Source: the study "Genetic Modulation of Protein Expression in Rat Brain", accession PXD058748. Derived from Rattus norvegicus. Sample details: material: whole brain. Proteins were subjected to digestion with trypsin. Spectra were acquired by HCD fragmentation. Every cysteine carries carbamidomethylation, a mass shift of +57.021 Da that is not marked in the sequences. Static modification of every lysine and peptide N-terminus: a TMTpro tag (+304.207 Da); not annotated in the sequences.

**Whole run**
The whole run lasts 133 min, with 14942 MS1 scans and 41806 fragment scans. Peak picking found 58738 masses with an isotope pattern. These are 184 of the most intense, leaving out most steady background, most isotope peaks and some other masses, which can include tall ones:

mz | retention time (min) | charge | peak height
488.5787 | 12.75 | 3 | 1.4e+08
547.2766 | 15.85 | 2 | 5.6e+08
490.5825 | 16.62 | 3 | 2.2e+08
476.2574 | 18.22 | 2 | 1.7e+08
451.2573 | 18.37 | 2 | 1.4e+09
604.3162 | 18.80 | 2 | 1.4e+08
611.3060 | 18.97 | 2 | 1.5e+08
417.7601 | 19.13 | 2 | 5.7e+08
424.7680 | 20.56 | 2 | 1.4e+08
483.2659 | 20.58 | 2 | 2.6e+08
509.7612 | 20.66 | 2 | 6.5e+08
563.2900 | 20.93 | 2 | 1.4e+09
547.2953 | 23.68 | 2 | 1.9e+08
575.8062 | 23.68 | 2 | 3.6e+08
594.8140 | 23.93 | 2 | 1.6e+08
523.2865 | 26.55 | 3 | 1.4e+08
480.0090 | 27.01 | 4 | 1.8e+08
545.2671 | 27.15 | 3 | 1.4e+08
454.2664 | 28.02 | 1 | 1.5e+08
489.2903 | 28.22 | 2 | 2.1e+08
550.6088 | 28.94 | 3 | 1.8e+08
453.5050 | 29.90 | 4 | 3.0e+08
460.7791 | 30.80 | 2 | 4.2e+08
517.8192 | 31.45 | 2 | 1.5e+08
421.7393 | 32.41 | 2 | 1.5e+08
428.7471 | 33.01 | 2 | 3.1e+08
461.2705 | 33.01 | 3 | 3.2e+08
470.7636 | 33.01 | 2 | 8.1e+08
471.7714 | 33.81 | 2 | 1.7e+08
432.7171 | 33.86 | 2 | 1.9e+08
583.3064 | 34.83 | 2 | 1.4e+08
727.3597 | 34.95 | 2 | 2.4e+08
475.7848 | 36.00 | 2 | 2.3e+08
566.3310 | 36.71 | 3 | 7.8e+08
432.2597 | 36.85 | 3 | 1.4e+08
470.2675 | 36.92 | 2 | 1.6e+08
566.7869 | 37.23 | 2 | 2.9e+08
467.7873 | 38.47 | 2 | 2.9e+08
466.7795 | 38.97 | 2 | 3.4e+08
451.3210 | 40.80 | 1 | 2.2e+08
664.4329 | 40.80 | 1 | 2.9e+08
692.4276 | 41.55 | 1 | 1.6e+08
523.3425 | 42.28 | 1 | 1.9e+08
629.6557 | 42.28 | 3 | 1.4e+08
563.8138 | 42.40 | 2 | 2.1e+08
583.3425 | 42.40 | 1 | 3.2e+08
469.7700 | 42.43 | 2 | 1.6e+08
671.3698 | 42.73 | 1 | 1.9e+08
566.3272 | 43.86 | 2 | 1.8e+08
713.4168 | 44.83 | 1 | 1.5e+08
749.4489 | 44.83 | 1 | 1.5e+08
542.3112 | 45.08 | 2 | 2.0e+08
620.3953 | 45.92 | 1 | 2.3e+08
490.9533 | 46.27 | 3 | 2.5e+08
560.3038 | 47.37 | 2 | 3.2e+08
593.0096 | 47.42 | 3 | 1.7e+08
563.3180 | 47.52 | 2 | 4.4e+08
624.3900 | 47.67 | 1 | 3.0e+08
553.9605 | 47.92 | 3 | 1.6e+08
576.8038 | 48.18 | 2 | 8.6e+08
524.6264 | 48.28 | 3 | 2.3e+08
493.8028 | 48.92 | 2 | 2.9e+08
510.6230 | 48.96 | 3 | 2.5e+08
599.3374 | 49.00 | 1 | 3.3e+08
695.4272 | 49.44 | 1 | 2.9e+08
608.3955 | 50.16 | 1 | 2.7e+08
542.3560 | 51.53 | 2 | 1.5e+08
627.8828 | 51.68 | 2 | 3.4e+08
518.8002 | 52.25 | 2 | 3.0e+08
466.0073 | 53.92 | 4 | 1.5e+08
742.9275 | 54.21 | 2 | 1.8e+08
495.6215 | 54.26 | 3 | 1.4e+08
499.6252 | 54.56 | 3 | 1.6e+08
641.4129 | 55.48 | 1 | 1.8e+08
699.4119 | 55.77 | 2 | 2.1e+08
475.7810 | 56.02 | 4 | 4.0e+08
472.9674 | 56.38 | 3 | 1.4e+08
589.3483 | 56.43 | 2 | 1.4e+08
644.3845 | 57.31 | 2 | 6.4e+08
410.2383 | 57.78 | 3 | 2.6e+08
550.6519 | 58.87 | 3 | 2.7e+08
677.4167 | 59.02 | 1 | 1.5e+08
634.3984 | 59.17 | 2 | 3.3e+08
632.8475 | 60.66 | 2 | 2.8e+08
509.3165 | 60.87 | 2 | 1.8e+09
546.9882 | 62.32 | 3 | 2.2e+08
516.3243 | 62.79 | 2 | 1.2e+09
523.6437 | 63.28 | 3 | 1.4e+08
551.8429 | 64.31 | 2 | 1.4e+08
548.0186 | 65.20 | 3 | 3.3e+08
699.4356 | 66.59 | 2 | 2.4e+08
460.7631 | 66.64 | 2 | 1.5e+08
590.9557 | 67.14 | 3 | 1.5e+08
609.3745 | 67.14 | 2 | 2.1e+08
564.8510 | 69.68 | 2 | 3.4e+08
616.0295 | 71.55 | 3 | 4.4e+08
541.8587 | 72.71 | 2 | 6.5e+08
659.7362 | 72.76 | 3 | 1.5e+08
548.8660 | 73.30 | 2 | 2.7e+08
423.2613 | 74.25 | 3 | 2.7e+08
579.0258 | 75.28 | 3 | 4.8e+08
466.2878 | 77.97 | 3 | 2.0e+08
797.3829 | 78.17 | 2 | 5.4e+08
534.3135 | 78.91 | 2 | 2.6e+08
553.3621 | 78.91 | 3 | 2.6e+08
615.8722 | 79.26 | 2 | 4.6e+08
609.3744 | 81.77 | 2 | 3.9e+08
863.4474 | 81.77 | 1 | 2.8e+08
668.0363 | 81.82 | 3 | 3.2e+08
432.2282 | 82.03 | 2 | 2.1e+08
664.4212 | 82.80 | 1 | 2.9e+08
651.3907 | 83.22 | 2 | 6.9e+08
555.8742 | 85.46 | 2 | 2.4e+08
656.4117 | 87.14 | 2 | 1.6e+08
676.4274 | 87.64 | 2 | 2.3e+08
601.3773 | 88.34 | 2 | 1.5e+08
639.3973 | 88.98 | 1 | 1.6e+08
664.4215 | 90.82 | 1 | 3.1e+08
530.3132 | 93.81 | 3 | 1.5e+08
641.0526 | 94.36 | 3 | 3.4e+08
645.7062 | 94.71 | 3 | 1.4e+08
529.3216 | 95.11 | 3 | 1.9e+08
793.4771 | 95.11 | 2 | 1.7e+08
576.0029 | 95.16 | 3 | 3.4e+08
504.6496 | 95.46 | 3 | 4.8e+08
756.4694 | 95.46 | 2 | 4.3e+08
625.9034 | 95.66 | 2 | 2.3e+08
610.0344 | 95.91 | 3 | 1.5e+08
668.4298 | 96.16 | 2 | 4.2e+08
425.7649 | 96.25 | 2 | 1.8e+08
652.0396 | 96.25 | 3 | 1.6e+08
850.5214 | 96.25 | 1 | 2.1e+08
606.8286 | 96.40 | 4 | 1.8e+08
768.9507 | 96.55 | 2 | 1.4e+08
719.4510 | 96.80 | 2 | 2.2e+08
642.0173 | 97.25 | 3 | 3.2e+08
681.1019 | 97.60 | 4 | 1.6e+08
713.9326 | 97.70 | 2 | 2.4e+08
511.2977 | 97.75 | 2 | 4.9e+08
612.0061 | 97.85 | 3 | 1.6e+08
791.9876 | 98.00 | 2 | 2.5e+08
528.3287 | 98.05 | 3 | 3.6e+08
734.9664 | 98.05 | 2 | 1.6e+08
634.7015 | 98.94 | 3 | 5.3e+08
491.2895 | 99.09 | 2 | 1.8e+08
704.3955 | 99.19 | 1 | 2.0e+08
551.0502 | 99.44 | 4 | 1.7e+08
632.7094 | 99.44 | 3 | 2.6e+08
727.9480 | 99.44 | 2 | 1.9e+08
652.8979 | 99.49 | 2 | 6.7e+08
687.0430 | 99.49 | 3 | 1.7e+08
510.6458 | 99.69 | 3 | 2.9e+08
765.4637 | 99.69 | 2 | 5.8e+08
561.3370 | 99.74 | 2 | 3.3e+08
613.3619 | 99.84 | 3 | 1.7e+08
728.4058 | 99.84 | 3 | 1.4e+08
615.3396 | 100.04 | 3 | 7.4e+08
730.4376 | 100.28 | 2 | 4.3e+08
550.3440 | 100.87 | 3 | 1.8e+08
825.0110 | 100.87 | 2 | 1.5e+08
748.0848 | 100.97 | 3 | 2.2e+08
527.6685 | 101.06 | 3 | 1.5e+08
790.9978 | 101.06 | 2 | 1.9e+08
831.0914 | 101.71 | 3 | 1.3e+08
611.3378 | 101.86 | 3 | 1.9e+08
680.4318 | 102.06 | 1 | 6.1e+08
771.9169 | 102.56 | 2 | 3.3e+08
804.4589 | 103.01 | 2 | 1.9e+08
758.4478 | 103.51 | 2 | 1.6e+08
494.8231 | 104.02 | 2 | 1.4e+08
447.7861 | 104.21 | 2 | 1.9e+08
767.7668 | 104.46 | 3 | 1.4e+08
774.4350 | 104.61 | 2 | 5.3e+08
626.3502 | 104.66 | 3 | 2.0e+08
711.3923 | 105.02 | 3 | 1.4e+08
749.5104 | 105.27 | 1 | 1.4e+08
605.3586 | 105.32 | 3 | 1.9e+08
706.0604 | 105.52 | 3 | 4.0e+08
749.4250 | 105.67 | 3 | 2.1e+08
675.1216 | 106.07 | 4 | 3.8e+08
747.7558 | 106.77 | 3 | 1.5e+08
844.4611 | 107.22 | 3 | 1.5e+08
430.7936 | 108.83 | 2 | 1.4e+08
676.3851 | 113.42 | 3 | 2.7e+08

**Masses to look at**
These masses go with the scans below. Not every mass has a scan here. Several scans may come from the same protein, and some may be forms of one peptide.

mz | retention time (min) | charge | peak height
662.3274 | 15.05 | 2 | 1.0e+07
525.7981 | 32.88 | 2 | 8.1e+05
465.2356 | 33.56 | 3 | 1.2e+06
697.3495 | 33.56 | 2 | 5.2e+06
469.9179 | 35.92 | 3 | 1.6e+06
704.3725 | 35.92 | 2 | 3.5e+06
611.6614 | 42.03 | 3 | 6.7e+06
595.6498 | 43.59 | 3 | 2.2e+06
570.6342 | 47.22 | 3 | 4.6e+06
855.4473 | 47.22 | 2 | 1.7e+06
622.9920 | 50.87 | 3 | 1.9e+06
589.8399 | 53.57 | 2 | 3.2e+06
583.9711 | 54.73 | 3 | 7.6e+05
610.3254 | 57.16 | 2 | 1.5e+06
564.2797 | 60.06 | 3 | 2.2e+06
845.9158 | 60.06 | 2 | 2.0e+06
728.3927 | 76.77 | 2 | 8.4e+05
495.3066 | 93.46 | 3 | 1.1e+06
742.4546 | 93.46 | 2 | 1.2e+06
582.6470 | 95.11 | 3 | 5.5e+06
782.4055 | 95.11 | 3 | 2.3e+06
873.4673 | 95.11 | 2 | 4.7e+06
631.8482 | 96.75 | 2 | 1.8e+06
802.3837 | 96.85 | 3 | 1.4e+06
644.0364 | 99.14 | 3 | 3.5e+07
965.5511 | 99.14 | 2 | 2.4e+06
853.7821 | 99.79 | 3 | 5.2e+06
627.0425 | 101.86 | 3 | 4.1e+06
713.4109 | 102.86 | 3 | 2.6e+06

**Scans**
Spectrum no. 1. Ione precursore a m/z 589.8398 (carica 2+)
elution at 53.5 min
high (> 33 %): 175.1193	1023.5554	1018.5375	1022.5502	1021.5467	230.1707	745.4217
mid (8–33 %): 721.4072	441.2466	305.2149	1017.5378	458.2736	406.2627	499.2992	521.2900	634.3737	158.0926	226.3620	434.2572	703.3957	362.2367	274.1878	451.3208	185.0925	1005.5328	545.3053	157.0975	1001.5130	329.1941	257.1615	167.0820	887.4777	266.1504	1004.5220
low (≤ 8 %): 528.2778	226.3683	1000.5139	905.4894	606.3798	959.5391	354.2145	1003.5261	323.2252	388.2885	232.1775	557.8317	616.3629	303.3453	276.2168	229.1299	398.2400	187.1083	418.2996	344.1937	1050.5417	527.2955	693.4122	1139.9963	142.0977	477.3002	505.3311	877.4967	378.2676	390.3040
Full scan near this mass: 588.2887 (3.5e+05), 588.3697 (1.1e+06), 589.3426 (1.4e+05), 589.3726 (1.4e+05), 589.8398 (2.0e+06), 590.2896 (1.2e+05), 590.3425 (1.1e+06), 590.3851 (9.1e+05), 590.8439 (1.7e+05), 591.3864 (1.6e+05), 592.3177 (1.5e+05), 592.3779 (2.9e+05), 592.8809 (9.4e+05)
Sequence: ESLSPSVR (prob. 85%)
Annotation:
int(SP-CO): 157.0975
y1-NH3: 158.0926
int(SP-H2O): 167.0820
y1: 175.1193
int(SP): 185.0925
int(SV): 187.1083
y2-NH3: 257.1615
y2: 274.1878
tag ion: 305.2149
y3-NH3: 344.1937
a1: 406.2627
b1: 434.2572
y4-NH3: 441.2466
y4: 458.2736
b2: 521.2900
y5-H2O: 527.2955
y5-NH3: 528.2778
y5: 545.3053
a3: 606.3798
b3-H2O: 616.3629
b3: 634.3737
a4: 693.4122
b4-H2O: 703.3957
b4: 721.4072
y7: 745.4217
a6: 877.4967
b6-H2O: 887.4777
b6: 905.4894

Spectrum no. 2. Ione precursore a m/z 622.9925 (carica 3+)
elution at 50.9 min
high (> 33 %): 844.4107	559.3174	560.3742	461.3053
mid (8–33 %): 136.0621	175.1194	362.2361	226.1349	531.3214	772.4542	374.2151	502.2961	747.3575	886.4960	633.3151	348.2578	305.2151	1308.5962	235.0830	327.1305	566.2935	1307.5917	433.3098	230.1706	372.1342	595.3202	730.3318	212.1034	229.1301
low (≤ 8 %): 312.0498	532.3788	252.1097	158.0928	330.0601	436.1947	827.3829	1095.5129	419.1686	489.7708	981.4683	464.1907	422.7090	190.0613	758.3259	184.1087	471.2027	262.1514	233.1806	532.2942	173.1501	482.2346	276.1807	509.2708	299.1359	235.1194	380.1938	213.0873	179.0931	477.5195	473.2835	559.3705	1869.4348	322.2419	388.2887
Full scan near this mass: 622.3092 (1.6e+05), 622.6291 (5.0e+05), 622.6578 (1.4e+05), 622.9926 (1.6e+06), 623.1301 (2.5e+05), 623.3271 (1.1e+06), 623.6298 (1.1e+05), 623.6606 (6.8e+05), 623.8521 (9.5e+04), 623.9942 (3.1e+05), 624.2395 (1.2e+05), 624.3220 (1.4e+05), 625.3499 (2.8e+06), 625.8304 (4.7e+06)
Sequence: GVVPDNHPNCVGAAR (prob. 99%)
Annotation:
y1-NH3: 158.0928
y1: 175.1194
int(PN-CO): 184.1087
int(PN): 212.1034
int(PD): 213.0873
y2-NH3: 229.1301
int(HP): 235.1194
int(NH): 252.1097
tag ion: 305.2151
int(PDN): 327.1305
b1: 362.2361
int(PNC): 372.1342
y4: 374.2151
y8++: 422.7090
a2: 433.3098
b2: 461.3053
int(PDNH): 464.1907
int(PNCV): 471.2027
y5: 473.2835
a3: 532.3788
b3: 560.3742
y6: 633.3151
y7-NH3: 730.3318
y7: 747.3575
b5: 772.4542
y8-NH3: 827.3829
y8: 844.4107
b6: 886.4960
y9: 981.4683
y10: 1095.5129
y12: 1307.5917
y12 iso1: 1308.5962

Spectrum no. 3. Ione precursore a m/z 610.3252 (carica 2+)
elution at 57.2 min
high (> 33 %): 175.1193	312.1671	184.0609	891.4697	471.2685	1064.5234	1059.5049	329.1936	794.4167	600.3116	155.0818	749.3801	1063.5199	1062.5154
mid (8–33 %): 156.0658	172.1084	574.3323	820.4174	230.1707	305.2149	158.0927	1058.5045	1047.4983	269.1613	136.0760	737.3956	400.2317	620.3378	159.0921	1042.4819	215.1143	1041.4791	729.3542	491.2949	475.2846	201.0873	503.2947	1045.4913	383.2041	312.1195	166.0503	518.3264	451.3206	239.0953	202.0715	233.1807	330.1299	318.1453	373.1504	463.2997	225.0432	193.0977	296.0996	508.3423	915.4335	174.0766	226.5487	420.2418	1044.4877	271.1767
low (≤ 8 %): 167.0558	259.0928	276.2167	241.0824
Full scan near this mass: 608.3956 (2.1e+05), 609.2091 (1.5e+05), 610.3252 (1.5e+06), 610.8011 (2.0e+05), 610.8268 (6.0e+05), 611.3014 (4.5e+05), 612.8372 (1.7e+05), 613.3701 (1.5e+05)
Sequence: WEEAAPGR (prob. 99%)
Annotation:
int(PG): 155.0818
y1-NH3: 158.0927
immonium W: 159.0921
y1: 175.1193
int(EA): 201.0873
y2-NH3: 215.1143
int(EE-H2O): 241.0824
int(EE): 259.0928
tag ion: 305.2149
int(EEA-H2O): 312.1195
y3-NH3: 312.1671
y3: 329.1936
int(EEA): 330.1299
y4-NH3: 383.2041
y4: 400.2317
a1: 463.2997
y5: 471.2685
b1: 491.2949
y6: 600.3116
b2: 620.3378
y7: 729.3542
b3: 749.3801
b4: 820.4174

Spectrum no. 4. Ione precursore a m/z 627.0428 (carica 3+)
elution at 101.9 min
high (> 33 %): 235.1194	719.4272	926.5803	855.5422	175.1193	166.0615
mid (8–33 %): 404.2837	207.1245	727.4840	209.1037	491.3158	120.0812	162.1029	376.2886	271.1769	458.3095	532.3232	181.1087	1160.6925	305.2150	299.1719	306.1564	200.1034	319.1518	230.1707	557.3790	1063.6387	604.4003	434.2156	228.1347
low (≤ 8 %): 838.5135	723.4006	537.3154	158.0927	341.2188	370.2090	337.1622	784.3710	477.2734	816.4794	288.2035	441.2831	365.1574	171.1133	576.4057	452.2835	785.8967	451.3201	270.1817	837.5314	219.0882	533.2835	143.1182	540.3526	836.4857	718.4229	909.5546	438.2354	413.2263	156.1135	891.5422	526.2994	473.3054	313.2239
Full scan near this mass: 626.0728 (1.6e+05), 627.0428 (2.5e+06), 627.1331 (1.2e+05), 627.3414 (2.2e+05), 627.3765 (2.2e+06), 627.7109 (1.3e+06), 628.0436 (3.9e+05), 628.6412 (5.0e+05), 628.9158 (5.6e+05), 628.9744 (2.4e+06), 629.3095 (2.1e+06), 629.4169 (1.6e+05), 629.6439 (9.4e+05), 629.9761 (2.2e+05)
Sequence: VSLDPHAQVAVGILR (prob. 99%)
Annotation:
int(VA-CO): 143.1182
y1-NH3: 158.0927
int(VA): 171.1133
y1: 175.1193
int(HA-CO): 181.1087
int(AQ): 200.1034
int(PH-CO): 207.1245
int(HA): 209.1037
int(QV): 228.1347
int(PH): 235.1194
int(VAV): 270.1817
y2-NH3: 271.1769
y2: 288.2035
int(AQV): 299.1719
tag ion: 305.2150
int(PHA): 306.1564
int(HAQ): 337.1622
int(AVGI): 341.2188
int(AQVA): 370.2090
a1: 376.2886
b1: 404.2837
int(PHAQ): 434.2156
y4-NH3: 441.2831
y4: 458.3095
b2-H2O: 473.3054
b6++: 477.2734
b2: 491.3158
y10++: 532.3232
int(PHAQV): 533.2835
y5-NH3: 540.3526
y5: 557.3790
a3: 576.4057
b3: 604.4003
b4: 719.4272
y7: 727.4840
b5: 816.4794
y8-NH3: 838.5135
y8: 855.5422
y9-NH3: 909.5546
y9: 926.5803
y10: 1063.6387
y11: 1160.6925

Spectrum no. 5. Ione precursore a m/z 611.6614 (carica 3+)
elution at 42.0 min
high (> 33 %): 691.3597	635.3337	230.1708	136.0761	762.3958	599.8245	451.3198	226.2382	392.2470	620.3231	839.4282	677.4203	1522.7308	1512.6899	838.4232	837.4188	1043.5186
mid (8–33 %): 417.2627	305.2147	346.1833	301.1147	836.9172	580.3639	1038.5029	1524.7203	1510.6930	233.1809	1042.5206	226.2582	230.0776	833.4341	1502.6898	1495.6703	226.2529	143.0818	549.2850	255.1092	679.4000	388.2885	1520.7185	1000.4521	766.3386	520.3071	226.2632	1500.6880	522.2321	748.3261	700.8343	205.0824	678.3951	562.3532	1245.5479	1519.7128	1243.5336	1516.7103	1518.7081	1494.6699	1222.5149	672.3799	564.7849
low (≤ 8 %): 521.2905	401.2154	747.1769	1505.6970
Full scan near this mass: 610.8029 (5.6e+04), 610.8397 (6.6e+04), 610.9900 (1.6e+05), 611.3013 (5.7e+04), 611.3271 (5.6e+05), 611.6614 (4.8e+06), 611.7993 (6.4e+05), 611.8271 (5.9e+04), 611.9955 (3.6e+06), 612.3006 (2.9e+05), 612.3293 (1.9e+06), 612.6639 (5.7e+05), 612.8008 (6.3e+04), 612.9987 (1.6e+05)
Sequence: SQDYSDRPEK (prob. 99%)
Annotation:
immonium Y: 136.0761
tag ion: 305.2147
b1: 392.2470
y4++: 417.2627
y1: 451.3198
b2: 520.3071
int(YSDR): 522.2321
y2-H2O: 562.3532
y2: 580.3639
y7++: 599.8245
b3: 635.3337
y3: 677.4203
b6: 1000.4521

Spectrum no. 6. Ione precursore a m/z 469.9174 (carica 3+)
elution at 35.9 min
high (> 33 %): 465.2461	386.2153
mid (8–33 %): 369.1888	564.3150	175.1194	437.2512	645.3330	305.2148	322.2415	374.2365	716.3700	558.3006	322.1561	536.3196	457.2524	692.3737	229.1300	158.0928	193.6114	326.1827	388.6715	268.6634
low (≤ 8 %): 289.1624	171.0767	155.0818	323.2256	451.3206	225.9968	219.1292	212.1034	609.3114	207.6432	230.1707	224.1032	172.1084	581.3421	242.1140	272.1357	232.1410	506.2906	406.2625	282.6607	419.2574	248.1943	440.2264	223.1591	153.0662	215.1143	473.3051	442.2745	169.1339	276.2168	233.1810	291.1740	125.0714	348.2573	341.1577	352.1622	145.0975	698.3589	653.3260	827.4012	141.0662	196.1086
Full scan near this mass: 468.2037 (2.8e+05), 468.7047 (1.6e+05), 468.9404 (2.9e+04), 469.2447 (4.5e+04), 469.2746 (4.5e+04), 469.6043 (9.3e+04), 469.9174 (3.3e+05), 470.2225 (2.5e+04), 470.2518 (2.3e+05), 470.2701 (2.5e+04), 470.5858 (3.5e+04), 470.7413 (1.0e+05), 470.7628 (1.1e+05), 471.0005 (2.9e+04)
Sequence: CVQASTAPGGR (prob. 99%)
Annotation:
int(PG): 155.0818
y1-NH3: 158.0928
y1: 175.1194
y4++: 193.6114
int(PGG): 212.1034
y2-NH3: 215.1143
y5++: 229.1300
y2: 232.1410
y3-NH3: 272.1357
y3: 289.1624
tag ion: 305.2148
y4-NH3: 369.1888
y4: 386.2153
a1: 437.2512
y5-NH3: 440.2264
y5: 457.2524
b1: 465.2461
a2: 536.3196
y6: 558.3006
b2: 564.3150
y7: 645.3330
b3: 692.3737
y8-H2O: 698.3589
y8: 716.3700
y9-NH3: 827.4012

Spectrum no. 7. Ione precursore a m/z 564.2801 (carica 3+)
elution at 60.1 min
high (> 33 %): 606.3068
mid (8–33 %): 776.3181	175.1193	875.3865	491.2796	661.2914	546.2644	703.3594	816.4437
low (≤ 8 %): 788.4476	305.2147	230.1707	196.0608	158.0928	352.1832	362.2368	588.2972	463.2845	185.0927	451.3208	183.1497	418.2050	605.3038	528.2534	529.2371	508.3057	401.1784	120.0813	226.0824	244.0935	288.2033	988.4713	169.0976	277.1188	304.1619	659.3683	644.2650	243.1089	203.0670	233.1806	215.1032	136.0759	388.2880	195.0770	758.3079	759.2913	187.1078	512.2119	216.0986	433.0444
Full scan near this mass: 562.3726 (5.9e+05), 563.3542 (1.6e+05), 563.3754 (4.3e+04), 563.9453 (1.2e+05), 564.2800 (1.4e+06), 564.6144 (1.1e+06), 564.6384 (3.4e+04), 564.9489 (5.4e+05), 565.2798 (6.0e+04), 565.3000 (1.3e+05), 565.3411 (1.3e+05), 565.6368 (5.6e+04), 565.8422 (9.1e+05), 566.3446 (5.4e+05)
Sequence: GEDPLVDDQNER (prob. 99%)
Annotation:
y1-NH3: 158.0928
y1: 175.1193
int(VD-CO): 187.1078
int(VD): 215.1032
int(DQ-CO): 216.0986
int(QN): 243.1089
int(DQ): 244.0935
y2: 304.1619
tag ion: 305.2147
b1: 362.2368
y3-NH3: 401.1784
y3: 418.2050
a2: 463.2845
b2: 491.2796
y4-H2O: 528.2534
y4-NH3: 529.2371
y4: 546.2644
b3-H2O: 588.2972
b3: 606.3068
y5-NH3: 644.2650
y5: 661.2914
b4: 703.3594
y6-H2O: 758.3079
y6-NH3: 759.2913
y6: 776.3181
a5: 788.4476
b5: 816.4437
y7: 875.3865
y8: 988.4713

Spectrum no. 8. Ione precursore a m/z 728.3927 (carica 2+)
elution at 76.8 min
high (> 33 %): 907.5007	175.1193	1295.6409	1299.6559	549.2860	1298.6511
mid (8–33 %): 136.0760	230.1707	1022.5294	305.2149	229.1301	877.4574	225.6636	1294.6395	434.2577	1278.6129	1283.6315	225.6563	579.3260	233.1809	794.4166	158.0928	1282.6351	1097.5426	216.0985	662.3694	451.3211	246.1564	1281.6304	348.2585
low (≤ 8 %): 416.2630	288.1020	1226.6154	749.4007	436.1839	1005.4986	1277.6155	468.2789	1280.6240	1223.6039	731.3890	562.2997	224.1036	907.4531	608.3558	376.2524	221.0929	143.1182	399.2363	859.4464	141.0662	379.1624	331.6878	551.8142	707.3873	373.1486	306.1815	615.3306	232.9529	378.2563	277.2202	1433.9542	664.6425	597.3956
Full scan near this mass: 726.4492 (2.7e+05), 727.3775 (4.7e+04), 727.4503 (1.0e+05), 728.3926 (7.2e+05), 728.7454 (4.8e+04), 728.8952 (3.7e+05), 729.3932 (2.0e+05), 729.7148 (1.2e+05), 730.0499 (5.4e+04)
Sequence: EDISQYGIAR (prob. 99%)
Annotation:
immonium Y: 136.0760
y1-NH3: 158.0928
y1: 175.1193
int(SQ): 216.0985
int(YG): 221.0929
y2-NH3: 229.1301
y2: 246.1564
tag ion: 305.2149
int(SQY): 379.1624
y4-NH3: 399.2363
y4: 416.2630
b1: 434.2577
int(SQYG): 436.1839
b2: 549.2860
y5-NH3: 562.2997
y5: 579.3260
b3: 662.3694
y6: 707.3873
b4-H2O: 731.3890
b4: 749.4007
y7: 794.4166
b5-H2O: 859.4464
b5: 877.4574
y8: 907.5007
y9-NH3: 1005.4986
y9: 1022.5294
b7: 1097.5426

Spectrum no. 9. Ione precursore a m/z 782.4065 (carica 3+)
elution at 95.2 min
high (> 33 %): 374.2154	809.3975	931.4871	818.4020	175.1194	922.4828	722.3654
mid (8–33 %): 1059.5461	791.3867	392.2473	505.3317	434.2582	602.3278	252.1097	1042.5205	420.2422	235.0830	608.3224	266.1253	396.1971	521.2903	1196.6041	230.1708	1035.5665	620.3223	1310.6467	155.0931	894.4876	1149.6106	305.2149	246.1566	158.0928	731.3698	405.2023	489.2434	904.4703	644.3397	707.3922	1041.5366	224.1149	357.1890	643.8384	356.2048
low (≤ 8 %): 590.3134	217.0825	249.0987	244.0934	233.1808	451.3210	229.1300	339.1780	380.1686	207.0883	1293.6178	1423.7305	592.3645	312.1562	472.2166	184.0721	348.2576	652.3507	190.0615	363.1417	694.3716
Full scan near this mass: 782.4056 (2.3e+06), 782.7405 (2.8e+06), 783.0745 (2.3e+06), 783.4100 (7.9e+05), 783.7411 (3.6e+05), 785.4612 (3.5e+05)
Sequence: ESSNSLLNHQLSEIDQAR (prob. 99%)
Annotation:
y1-NH3: 158.0928
y1: 175.1194
int(SE): 217.0825
int(NH-CO): 224.1149
y2-NH3: 229.1300
int(DQ): 244.0934
y2: 246.1566
int(NH): 252.1097
int(HQ): 266.1253
tag ion: 305.2149
y3-H2O: 356.2048
y3-NH3: 357.1890
y3: 374.2154
int(NHQ): 380.1686
b1: 434.2582
y4-NH3: 472.2166
y4: 489.2434
b2: 521.2903
b3-H2O: 590.3134
y5: 602.3278
b3: 608.3224
b9++: 643.8384
b9++ iso1: 644.3397
a4: 694.3716
b4: 722.3654
y6: 731.3698
b5-H2O: 791.3867
b5: 809.3975
y7: 818.4020
a6: 894.4876
b6-H2O: 904.4703
b6: 922.4828
y8: 931.4871
b7: 1035.5665
y9-H2O: 1041.5366
y9-NH3: 1042.5205
y9: 1059.5461
b8: 1149.6106
y10: 1196.6041
y11-NH3: 1293.6178
y11: 1310.6467
y12: 1423.7305

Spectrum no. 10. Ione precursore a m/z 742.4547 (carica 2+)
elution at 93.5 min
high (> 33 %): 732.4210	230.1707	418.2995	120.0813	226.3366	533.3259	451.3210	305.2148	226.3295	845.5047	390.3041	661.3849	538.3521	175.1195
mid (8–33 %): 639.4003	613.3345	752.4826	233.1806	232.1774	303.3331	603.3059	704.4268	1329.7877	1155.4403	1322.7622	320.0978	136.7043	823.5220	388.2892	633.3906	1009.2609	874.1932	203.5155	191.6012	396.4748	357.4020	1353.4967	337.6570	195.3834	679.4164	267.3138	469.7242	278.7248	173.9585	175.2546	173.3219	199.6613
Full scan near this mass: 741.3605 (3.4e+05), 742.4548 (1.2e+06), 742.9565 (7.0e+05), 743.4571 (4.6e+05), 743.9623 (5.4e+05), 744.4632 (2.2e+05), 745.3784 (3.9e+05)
Sequence: IDQALTSK (prob. 99%)
Annotation:
tag ion: 305.2148
a1: 390.3041
b1: 418.2995
y1: 451.3210
b2: 533.3259
y2: 538.3521
a3: 633.3906
y3: 639.4003
b3: 661.3849
a4: 704.4268
b4: 732.4210
y4: 752.4826
y5: 823.5220
b5: 845.5047

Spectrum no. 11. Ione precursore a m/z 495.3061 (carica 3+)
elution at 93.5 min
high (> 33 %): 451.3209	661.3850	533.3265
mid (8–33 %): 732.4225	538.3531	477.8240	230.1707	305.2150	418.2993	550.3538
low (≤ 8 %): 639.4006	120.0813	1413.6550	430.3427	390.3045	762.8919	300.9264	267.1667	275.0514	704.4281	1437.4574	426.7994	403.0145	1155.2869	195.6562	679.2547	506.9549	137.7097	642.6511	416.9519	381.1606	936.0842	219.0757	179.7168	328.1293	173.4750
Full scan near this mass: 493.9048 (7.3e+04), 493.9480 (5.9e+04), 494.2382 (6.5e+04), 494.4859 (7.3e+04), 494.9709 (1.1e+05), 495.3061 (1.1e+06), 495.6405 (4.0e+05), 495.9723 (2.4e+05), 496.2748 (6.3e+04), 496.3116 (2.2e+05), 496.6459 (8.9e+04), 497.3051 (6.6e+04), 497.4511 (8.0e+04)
Same neutral mass as scan 10, at another charge and at about the same time. Recurring here: that scan's b1, b2, b3, b4, y1, y2 and y3.
Sequence: IDQALTSK (prob. 99%)
Annotation:
tag ion: 305.2150
a1: 390.3045
b1: 418.2993
y1: 451.3209
b2: 533.3265
y2: 538.3531
y3: 639.4006
b3: 661.3850
a4: 704.4281
b4: 732.4225

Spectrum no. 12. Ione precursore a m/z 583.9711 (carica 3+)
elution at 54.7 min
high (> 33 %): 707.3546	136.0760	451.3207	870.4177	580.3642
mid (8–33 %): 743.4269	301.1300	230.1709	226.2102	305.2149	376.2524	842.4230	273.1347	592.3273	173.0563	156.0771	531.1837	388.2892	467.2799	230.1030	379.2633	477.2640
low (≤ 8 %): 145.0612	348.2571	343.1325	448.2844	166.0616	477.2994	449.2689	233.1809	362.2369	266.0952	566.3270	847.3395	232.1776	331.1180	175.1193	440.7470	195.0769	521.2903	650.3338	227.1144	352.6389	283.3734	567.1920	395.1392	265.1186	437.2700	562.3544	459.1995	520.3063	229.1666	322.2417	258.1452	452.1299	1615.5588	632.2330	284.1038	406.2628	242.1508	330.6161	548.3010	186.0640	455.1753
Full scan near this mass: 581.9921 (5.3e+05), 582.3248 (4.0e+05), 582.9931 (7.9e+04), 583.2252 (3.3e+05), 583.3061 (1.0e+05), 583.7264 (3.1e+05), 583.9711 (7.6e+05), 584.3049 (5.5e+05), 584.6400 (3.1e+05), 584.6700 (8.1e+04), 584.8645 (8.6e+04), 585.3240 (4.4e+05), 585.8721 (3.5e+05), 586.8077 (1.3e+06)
Sequence: ATDDYHYEK (prob. 99%)
Annotation:
immonium Y: 136.0760
int(YH-CO): 273.1347
int(YH): 301.1300
tag ion: 305.2149
a1: 348.2571
b1: 376.2524
y4++: 440.7470
y1: 451.3207
b2: 477.2994
int(DDYH): 531.1837
y2-H2O: 562.3544
y2: 580.3642
b3: 592.3273
b4: 707.3546
y3: 743.4269
a5: 842.4230
b5: 870.4177

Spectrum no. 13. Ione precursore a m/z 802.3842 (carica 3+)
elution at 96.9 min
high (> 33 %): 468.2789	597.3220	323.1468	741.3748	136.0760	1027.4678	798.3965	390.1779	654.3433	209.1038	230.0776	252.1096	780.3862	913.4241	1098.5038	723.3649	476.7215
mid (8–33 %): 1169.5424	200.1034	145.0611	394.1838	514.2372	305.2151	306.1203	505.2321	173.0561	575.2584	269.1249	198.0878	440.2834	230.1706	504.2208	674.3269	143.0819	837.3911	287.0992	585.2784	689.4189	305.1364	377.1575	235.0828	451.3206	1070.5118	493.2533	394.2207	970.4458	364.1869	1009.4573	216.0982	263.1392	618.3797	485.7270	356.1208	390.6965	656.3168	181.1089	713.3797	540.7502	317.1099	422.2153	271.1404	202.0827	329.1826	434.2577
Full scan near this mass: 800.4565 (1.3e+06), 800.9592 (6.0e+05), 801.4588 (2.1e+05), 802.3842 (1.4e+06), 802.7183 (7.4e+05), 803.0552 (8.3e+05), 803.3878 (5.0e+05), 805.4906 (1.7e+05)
Sequence: YEGSGDGGAAAQSLYVANHAY (prob. 99%)
Annotation:
immonium Y: 136.0760
int(AA): 143.0819
int(GS): 145.0611
int(GD): 173.0561
int(HA-CO): 181.1089
int(QS-H2O): 198.0878
int(AQ): 200.1034
int(GSG): 202.0827
int(HA): 209.1038
int(QS): 216.0982
int(GDG): 230.0776
int(NH): 252.1096
int(YV): 263.1392
int(AAQ): 271.1404
int(GDGG): 287.0992
tag ion: 305.2151
int(GSGD): 317.1099
int(ANH): 323.1468
int(QSL): 329.1826
int(SLY): 364.1869
y3: 390.1779
int(ANHA): 394.1838
int(VANH): 422.2153
a1: 440.2834
b1: 468.2789
y4: 504.2208
y5: 575.2584
b2: 597.3220
b3: 654.3433
y6: 674.3269
a4: 713.3797
b4-H2O: 723.3649
b4: 741.3748
b5-H2O: 780.3862
b5: 798.3965
y7: 837.3911
b6: 913.4241
b7: 970.4458
b8-H2O: 1009.4573
b8: 1027.4678
a9: 1070.5118
b9: 1098.5038
b10: 1169.5424

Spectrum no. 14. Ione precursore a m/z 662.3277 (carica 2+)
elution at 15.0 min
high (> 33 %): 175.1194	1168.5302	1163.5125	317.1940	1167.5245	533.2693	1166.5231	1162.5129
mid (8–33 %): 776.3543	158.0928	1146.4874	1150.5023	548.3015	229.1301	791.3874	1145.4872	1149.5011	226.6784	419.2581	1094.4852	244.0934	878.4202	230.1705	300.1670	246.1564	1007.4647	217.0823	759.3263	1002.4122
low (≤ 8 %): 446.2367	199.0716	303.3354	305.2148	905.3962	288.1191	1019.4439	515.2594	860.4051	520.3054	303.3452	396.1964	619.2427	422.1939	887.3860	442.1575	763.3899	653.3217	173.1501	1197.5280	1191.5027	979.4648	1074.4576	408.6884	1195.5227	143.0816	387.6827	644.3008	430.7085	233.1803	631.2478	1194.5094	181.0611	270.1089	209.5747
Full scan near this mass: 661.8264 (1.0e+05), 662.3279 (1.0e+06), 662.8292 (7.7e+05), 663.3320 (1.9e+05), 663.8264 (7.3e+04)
Sequence: NENESEAAR (prob. 99%)
Annotation:
int(AA): 143.0816
y1-NH3: 158.0928
y1: 175.1194
int(ES-H2O): 199.0716
int(ES): 217.0823
y2-NH3: 229.1301
int(EN): 244.0934
y2: 246.1564
int(SEA-H2O): 270.1089
int(SEA): 288.1191
y3-NH3: 300.1670
tag ion: 305.2148
y3: 317.1940
b1: 419.2581
y4: 446.2367
y5-H2O: 515.2594
a2: 520.3054
y5: 533.2693
b2: 548.3015
y6-H2O: 644.3008
parent-H2O++: 653.3217
y7-NH3: 759.3263
a4: 763.3899
y7: 776.3543
b4: 791.3874
b5-H2O: 860.4051
b5: 878.4202
y8-H2O: 887.3860
y8: 905.3962
a6: 979.4648
b6: 1007.4647

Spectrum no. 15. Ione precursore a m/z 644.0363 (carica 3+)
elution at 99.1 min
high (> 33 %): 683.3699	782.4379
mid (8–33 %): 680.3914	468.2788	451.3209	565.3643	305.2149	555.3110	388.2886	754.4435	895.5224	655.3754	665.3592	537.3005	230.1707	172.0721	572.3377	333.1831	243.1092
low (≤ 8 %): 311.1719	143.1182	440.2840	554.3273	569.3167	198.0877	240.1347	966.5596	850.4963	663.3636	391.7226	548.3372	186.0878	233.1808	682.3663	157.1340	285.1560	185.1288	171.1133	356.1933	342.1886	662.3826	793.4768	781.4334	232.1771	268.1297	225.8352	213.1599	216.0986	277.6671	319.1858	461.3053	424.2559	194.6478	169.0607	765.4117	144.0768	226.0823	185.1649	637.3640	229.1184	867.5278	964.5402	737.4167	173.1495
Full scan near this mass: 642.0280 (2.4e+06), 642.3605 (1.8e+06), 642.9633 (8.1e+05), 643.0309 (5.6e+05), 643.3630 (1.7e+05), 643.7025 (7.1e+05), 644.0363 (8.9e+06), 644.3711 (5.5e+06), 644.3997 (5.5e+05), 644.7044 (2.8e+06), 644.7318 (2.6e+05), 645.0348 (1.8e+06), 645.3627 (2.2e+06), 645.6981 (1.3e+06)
Sequence: YSQVLANGLDNK (prob. 99%)
Annotation:
int(GL-CO): 143.1182
int(NG-CO): 144.0768
int(LA-CO): 157.1340
int(GL): 171.1133
int(NG): 172.0721
int(LA): 185.1288
int(VL-CO): 185.1649
int(AN): 186.0878
int(SQ-H2O): 198.0877
int(VL): 213.1599
int(SQ): 216.0986
int(LD): 229.1184
int(ANG): 243.1092
int(NGL): 285.1560
tag ion: 305.2149
int(LANG): 356.1933
a1: 440.2840
y1: 451.3209
b1: 468.2788
b2-H2O: 537.3005
y2-NH3: 548.3372
b2: 555.3110
y2: 565.3643
a3: 655.3754
y3-H2O: 662.3826
y3-NH3: 663.3636
b3-H2O: 665.3592
y3: 680.3914
b3: 683.3699
a4: 754.4435
b4-NH3: 765.4117
b4: 782.4379
y4: 793.4768
y5: 850.4963
a5: 867.5278
b5: 895.5224
y6: 964.5402
b6: 966.5596

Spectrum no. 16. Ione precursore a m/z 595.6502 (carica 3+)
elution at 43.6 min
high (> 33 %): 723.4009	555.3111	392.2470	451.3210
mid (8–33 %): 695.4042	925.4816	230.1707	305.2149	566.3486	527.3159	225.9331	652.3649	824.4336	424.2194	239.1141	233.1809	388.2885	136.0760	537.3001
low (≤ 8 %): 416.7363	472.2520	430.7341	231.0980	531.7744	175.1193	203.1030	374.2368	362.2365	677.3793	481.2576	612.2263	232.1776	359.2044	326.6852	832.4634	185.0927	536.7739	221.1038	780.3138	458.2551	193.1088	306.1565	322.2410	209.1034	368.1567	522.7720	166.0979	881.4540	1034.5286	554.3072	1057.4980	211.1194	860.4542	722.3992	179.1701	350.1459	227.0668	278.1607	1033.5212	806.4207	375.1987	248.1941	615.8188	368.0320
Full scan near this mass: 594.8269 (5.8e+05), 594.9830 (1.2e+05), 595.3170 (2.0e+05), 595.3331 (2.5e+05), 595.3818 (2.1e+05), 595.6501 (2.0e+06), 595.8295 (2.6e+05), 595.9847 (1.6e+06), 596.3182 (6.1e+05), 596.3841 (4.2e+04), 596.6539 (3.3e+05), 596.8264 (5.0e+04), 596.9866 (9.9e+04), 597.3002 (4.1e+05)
Sequence: SYPAHTEEDK (prob. 99%)
Annotation:
immonium Y: 136.0760
int(TE-CO): 203.1030
int(AH): 209.1034
int(HT-CO): 211.1194
int(HT-H2O): 221.1038
int(TE): 231.0980
int(HT): 239.1141
tag ion: 305.2149
int(PAH): 306.1565
int(HTE-H2O): 350.1459
int(HTE): 368.1567
b1: 392.2470
b5++: 430.7341
y1: 451.3210
b6-H2O++: 472.2520
b6++: 481.2576
y6-H2O++: 522.7720
a2: 527.3159
y6++: 531.7744
b7-H2O++: 536.7739
b2-H2O: 537.3001
b2: 555.3111
y2: 566.3486
y8++: 615.8188
b3: 652.3649
y3-H2O: 677.3793
a4: 695.4042
b4: 723.4009
y4-H2O: 806.4207
y4: 824.4336
a5: 832.4634
b5: 860.4542
y5: 925.4816

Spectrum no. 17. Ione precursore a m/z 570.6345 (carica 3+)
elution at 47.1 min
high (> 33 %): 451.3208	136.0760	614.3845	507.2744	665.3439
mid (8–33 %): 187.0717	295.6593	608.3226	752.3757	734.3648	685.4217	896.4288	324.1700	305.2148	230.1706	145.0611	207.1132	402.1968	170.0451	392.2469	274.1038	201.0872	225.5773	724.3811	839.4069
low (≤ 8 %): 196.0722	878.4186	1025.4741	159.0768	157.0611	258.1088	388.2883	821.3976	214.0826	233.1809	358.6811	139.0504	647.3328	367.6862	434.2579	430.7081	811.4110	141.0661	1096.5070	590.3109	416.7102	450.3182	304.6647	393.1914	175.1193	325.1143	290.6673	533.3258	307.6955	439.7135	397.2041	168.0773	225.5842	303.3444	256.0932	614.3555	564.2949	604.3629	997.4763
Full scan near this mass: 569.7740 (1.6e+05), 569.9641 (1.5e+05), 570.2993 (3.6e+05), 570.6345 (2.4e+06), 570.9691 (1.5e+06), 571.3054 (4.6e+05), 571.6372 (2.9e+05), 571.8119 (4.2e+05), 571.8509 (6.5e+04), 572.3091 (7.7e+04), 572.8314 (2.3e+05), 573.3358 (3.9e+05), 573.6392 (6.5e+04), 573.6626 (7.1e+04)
Sequence: SDTGSSGEAYK (prob. 99%)
Annotation:
immonium Y: 136.0760
int(TG-H2O): 141.0661
int(GS): 145.0611
int(TG): 159.0768
int(GE): 187.0717
int(EA): 201.0872
int(DTG-H2O): 256.0932
int(GEA): 258.1088
int(DTG): 274.1038
tag ion: 305.2148
y2++: 307.6955
b1: 392.2469
y1: 451.3208
b2: 507.2744
b3-H2O: 590.3109
b3: 608.3226
y2: 614.3845
b4-H2O: 647.3328
b4: 665.3439
y3: 685.4217
a5: 724.3811
b5-H2O: 734.3648
b5: 752.3757
a6: 811.4110
b6-H2O: 821.3976
b6: 839.4069
b7-H2O: 878.4186
b7: 896.4288
a8: 997.4763
b8: 1025.4741
b9: 1096.5070

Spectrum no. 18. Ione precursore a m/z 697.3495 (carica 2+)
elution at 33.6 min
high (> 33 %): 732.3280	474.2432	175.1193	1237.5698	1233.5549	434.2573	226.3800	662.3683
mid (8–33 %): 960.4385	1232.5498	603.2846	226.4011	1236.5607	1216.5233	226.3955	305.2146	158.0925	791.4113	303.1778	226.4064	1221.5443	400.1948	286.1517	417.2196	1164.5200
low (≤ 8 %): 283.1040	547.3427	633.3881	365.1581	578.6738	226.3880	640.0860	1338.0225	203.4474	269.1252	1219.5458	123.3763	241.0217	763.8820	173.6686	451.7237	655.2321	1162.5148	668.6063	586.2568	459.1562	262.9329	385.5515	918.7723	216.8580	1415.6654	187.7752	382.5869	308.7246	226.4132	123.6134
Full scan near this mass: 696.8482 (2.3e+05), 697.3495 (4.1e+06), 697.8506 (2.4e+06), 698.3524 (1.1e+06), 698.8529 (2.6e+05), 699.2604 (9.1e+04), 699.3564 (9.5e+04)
Sequence: ELDEEGNQR (prob. 99%)
Annotation:
y1-NH3: 158.0925
y1: 175.1193
y2-NH3: 286.1517
y2: 303.1778
tag ion: 305.2146
y3-NH3: 400.1948
y3: 417.2196
b1: 434.2573
y4: 474.2432
b2: 547.3427
y5-NH3: 586.2568
y5: 603.2846
b3: 662.3683
y6: 732.3280
b4: 791.4113
y8: 960.4385

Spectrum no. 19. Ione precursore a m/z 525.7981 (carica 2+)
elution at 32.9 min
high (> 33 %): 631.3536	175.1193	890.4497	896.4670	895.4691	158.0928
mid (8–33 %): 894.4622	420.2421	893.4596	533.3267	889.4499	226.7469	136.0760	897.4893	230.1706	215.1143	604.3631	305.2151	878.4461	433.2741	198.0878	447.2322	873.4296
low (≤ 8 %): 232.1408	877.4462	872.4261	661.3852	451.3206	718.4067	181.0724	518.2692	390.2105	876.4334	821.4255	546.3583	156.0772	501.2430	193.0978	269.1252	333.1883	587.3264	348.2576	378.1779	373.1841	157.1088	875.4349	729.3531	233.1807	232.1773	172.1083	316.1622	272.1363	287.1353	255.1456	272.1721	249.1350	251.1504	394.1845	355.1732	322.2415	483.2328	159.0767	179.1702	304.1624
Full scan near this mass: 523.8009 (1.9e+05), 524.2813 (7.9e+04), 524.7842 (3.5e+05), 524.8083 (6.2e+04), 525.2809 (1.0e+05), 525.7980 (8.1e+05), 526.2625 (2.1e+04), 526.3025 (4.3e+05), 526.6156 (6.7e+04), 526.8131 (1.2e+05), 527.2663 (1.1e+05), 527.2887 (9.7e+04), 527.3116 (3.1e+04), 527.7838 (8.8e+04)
Sequence: DLAGGTGR (prob. 99%)
Annotation:
y1-H2O: 157.1088
y1-NH3: 158.0928
int(GT): 159.0767
y1: 175.1193
y2-NH3: 215.1143
y2: 232.1408
int(AGGT): 287.1353
tag ion: 305.2151
y3-NH3: 316.1622
y3: 333.1883
y4-NH3: 373.1841
y4: 390.2105
b1: 420.2421
y5: 447.2322
y6-NH3: 501.2430
y6: 518.2692
b2: 533.3267
b3: 604.3631
y7: 631.3536
b4: 661.3852
b5: 718.4067

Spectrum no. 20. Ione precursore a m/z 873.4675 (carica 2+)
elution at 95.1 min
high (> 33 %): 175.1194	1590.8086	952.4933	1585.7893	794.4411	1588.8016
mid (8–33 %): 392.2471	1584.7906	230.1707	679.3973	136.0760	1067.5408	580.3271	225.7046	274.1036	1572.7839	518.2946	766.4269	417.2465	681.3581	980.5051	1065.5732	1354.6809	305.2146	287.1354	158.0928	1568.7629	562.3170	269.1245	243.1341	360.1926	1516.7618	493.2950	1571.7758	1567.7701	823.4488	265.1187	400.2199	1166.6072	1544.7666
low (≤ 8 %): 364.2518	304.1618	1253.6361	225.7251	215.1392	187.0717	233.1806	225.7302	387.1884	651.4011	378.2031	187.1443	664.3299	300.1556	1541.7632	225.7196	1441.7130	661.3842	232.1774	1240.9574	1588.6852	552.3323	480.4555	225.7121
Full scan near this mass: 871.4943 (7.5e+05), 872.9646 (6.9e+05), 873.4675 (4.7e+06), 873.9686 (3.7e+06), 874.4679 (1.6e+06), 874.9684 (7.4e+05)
Sequence: STSVSGEIYTLER (prob. 99%)
Annotation:
immonium Y: 136.0760
y1-NH3: 158.0928
y1: 175.1194
int(GE): 187.0717
int(TL-CO): 187.1443
int(TL): 215.1392
int(EI): 243.1341
int(YT): 265.1187
int(SGE): 274.1036
y2-NH3: 287.1354
int(GEI): 300.1556
y2: 304.1618
tag ion: 305.2146
int(IYT-H2O): 360.1926
a1: 364.2518
int(IYT): 378.2031
int(SGEI): 387.1884
b1: 392.2471
y3-NH3: 400.2199
y3: 417.2465
b2: 493.2950
y4: 518.2946
a3: 552.3323
b3-H2O: 562.3170
b3: 580.3271
a4: 651.4011
b4-H2O: 661.3842
y5-NH3: 664.3299
b4: 679.3973
y5: 681.3581
b5: 766.4269
y6: 794.4411
b6: 823.4488
b7: 952.4933
y8: 980.5051
b8: 1065.5732
y9: 1067.5408
y10: 1166.6072
y11: 1253.6361
y12: 1354.6809

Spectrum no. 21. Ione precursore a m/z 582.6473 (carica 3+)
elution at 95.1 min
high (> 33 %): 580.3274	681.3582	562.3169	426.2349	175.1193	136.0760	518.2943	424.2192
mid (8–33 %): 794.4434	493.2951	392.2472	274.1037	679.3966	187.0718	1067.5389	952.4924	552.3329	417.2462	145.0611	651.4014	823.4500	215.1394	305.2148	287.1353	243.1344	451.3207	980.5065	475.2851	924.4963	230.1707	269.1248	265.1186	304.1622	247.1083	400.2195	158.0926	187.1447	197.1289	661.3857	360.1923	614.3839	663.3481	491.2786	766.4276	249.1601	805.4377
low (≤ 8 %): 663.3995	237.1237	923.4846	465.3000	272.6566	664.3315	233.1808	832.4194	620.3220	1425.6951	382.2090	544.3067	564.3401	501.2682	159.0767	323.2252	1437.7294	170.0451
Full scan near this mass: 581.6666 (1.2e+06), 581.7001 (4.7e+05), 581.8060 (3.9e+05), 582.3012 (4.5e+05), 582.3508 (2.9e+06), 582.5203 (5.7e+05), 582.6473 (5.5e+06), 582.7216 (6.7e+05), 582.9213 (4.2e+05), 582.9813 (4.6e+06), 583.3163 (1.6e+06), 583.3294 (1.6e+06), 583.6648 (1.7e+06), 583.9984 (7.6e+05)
Same neutral mass as scan 20, in a different charge state and at about the same time. The peaks in common include scan 20's y1, y2, y3, y4, y5, y6, y8 and y9.
Sequence: STSVSGEIYTLER (prob. 99%)
Annotation:
immonium Y: 136.0760
int(SG): 145.0611
y1-NH3: 158.0926
int(GE-CO): 159.0767
y1: 175.1193
int(GE): 187.0718
int(TL-CO): 187.1447
int(TL-H2O): 197.1289
int(TL): 215.1394
int(YT-CO): 237.1237
int(EI): 243.1344
int(YT-H2O): 247.1083
int(YT): 265.1186
int(SGE): 274.1037
y2-NH3: 287.1353
y2: 304.1622
tag ion: 305.2148
b1: 392.2472
y3-NH3: 400.2195
y3: 417.2462
a2: 465.3000
b2-H2O: 475.2851
b2: 493.2951
y4-NH3: 501.2682
y4: 518.2943
a3: 552.3329
b3-H2O: 562.3169
b3: 580.3274
a4: 651.4014
b4-H2O: 661.3857
y5-H2O: 663.3481
y5-NH3: 664.3315
b4: 679.3966
y5: 681.3582
b5: 766.4276
y6: 794.4434
b6-H2O: 805.4377
b6: 823.4500
y7: 923.4846
a7: 924.4963
b7: 952.4924
y8: 980.5065
y9: 1067.5389

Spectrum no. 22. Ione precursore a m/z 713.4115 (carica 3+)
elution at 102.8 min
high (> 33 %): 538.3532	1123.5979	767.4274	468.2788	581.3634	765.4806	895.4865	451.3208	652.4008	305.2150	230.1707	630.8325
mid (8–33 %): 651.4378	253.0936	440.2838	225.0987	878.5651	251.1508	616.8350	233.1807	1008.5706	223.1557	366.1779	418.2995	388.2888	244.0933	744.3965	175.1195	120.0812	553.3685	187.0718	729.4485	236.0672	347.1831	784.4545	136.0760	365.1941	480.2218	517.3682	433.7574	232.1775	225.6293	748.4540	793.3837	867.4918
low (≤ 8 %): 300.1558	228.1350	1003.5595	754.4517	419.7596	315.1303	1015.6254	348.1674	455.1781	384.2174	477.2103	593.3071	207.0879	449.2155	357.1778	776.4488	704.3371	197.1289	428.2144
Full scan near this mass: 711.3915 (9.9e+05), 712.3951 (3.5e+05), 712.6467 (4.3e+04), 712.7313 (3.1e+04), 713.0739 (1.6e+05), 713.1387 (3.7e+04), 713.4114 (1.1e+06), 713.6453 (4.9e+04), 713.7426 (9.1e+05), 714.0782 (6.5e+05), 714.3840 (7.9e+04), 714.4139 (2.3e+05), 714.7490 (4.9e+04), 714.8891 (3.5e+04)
Sequence: YIADQLDHLNISK (prob. 99%)
Annotation:
immonium Y: 136.0760
int(AD): 187.0718
int(HL-CO): 223.1557
int(DH-CO): 225.0987
int(LN): 228.1350
int(DQ): 244.0933
int(HL): 251.1508
int(DH): 253.0936
int(IAD): 300.1558
tag ion: 305.2150
int(ADQ): 315.1303
int(DQL): 357.1778
int(HLN): 365.1941
int(LDH): 366.1779
int(IADQ): 428.2144
a1: 440.2838
y1: 451.3208
b1: 468.2788
int(DHLN): 480.2218
y2: 538.3532
a2: 553.3685
b2: 581.3634
b8++: 630.8325
y3: 651.4378
b3: 652.4008
b10++: 744.3965
y4-NH3: 748.4540
y4: 765.4806
b4: 767.4274
a5: 867.4918
y5: 878.5651
b5: 895.4865
b6: 1008.5706
y6: 1015.6254
b7: 1123.5979

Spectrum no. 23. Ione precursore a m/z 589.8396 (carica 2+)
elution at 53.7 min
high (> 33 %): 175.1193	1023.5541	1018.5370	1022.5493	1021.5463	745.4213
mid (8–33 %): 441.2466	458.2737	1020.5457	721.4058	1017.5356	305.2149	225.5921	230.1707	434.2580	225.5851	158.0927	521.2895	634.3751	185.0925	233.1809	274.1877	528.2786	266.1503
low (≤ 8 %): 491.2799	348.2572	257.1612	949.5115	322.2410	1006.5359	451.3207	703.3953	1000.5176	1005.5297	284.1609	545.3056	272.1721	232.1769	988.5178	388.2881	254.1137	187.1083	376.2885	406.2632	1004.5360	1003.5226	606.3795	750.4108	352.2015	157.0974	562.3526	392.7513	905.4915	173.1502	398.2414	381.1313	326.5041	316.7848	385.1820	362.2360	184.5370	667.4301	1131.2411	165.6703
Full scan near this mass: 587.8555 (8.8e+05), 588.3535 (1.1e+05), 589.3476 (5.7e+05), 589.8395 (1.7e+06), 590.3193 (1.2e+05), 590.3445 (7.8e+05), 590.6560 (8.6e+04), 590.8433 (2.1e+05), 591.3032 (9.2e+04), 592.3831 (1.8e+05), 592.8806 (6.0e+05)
The same precursor as scan 1 and at about the same time. The peaks in common include scan 1's b3, b4, b6, y1, y2, y4, y5 and y7.
Sequence: ESLSPSVR (prob. 85%)
Annotation:
int(SP-CO): 157.0974
y1-NH3: 158.0927
y1: 175.1193
int(SP): 185.0925
int(SV): 187.1083
y2-NH3: 257.1612
int(PSV-H2O): 266.1503
y2: 274.1877
int(PSV): 284.1609
tag ion: 305.2149
a1: 406.2632
b1: 434.2580
y4-NH3: 441.2466
y4: 458.2737
b2: 521.2895
y5-NH3: 528.2786
y5: 545.3056
a3: 606.3795
b3: 634.3751
b4-H2O: 703.3953
b4: 721.4058
y7: 745.4213
b6: 905.4915

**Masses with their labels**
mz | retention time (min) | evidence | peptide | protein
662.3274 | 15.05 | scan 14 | NENESEAAR | Vps4a
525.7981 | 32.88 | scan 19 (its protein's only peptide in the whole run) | DLAGGTGR | Fchsd1 (rests on one peptide)
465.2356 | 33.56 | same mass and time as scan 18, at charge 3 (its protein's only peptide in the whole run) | ELDEEGNQR | Rock1 (rests on one peptide)
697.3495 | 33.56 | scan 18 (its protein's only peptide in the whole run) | ELDEEGNQR | Rock1 (rests on one peptide)
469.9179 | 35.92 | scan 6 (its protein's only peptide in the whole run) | CVQASTAPGGR | Ndufaf8 (rests on one peptide)
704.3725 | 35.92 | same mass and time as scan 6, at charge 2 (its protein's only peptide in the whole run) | CVQASTAPGGR | Ndufaf8 (rests on one peptide)
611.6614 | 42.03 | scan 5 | SQDYSDRPEK | Rims1
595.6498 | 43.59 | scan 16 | SYPAHTEEDK | Rmdn1
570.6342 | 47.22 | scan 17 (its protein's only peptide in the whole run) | SDTGSSGEAYK | Parl (rests on one peptide)
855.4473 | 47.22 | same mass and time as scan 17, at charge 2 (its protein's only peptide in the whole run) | SDTGSSGEAYK | Parl (rests on one peptide)
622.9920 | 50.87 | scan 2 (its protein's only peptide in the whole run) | GVVPDNHPNCVGAAR | Hacl1 (rests on one peptide)
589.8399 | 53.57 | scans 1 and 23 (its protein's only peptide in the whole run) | ESLSPSVR | Cc2d1b (rests on one peptide)
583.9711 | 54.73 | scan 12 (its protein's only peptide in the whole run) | ATDDYHYEK | C3h9orf78 (rests on one peptide)
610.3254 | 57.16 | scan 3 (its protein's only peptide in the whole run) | WEEAAPGR | Myorg (rests on one peptide)
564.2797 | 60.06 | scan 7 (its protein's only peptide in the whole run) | GEDPLVDDQNER | Srgap3 (rests on one peptide)
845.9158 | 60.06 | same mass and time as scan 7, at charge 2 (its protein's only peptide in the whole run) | GEDPLVDDQNER | Srgap3 (rests on one peptide)
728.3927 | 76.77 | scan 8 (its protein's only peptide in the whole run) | EDISQYGIAR | Cstpp1 (rests on one peptide)
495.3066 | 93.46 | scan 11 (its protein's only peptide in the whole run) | IDQALTSK | Rpap3 (rests on one peptide)
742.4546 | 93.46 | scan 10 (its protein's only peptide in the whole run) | IDQALTSK | Rpap3 (rests on one peptide)
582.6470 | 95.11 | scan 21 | STSVSGEIYTLER | Rims1
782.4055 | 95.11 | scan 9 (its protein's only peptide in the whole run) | ESSNSLLNHQLSEIDQAR | Hbs1l (rests on one peptide)
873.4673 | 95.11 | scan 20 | STSVSGEIYTLER | Rims1
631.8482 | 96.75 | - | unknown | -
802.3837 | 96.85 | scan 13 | YEGSGDGGAAAQSLYVANHAY | Aldoc
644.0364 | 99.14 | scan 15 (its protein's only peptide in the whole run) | YSQVLANGLDNK | Rps18 (rests on one peptide)
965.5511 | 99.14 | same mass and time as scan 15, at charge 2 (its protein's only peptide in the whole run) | YSQVLANGLDNK | Rps18 (rests on one peptide)
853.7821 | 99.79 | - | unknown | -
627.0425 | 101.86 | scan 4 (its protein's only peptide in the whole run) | VSLDPHAQVAVGILR | Agl (rests on one peptide)
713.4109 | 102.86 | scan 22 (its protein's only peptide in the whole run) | YIADQLDHLNISK | Mrpl57 (rests on one peptide)

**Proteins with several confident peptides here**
- Scans 5, 20 and 21: 2 peptides of Regulating synaptic membrane exocytosis protein 1 (Rims1, Q9JIR4). These scans cover residues 346-355 and 1321-1333 of its 1615 residues.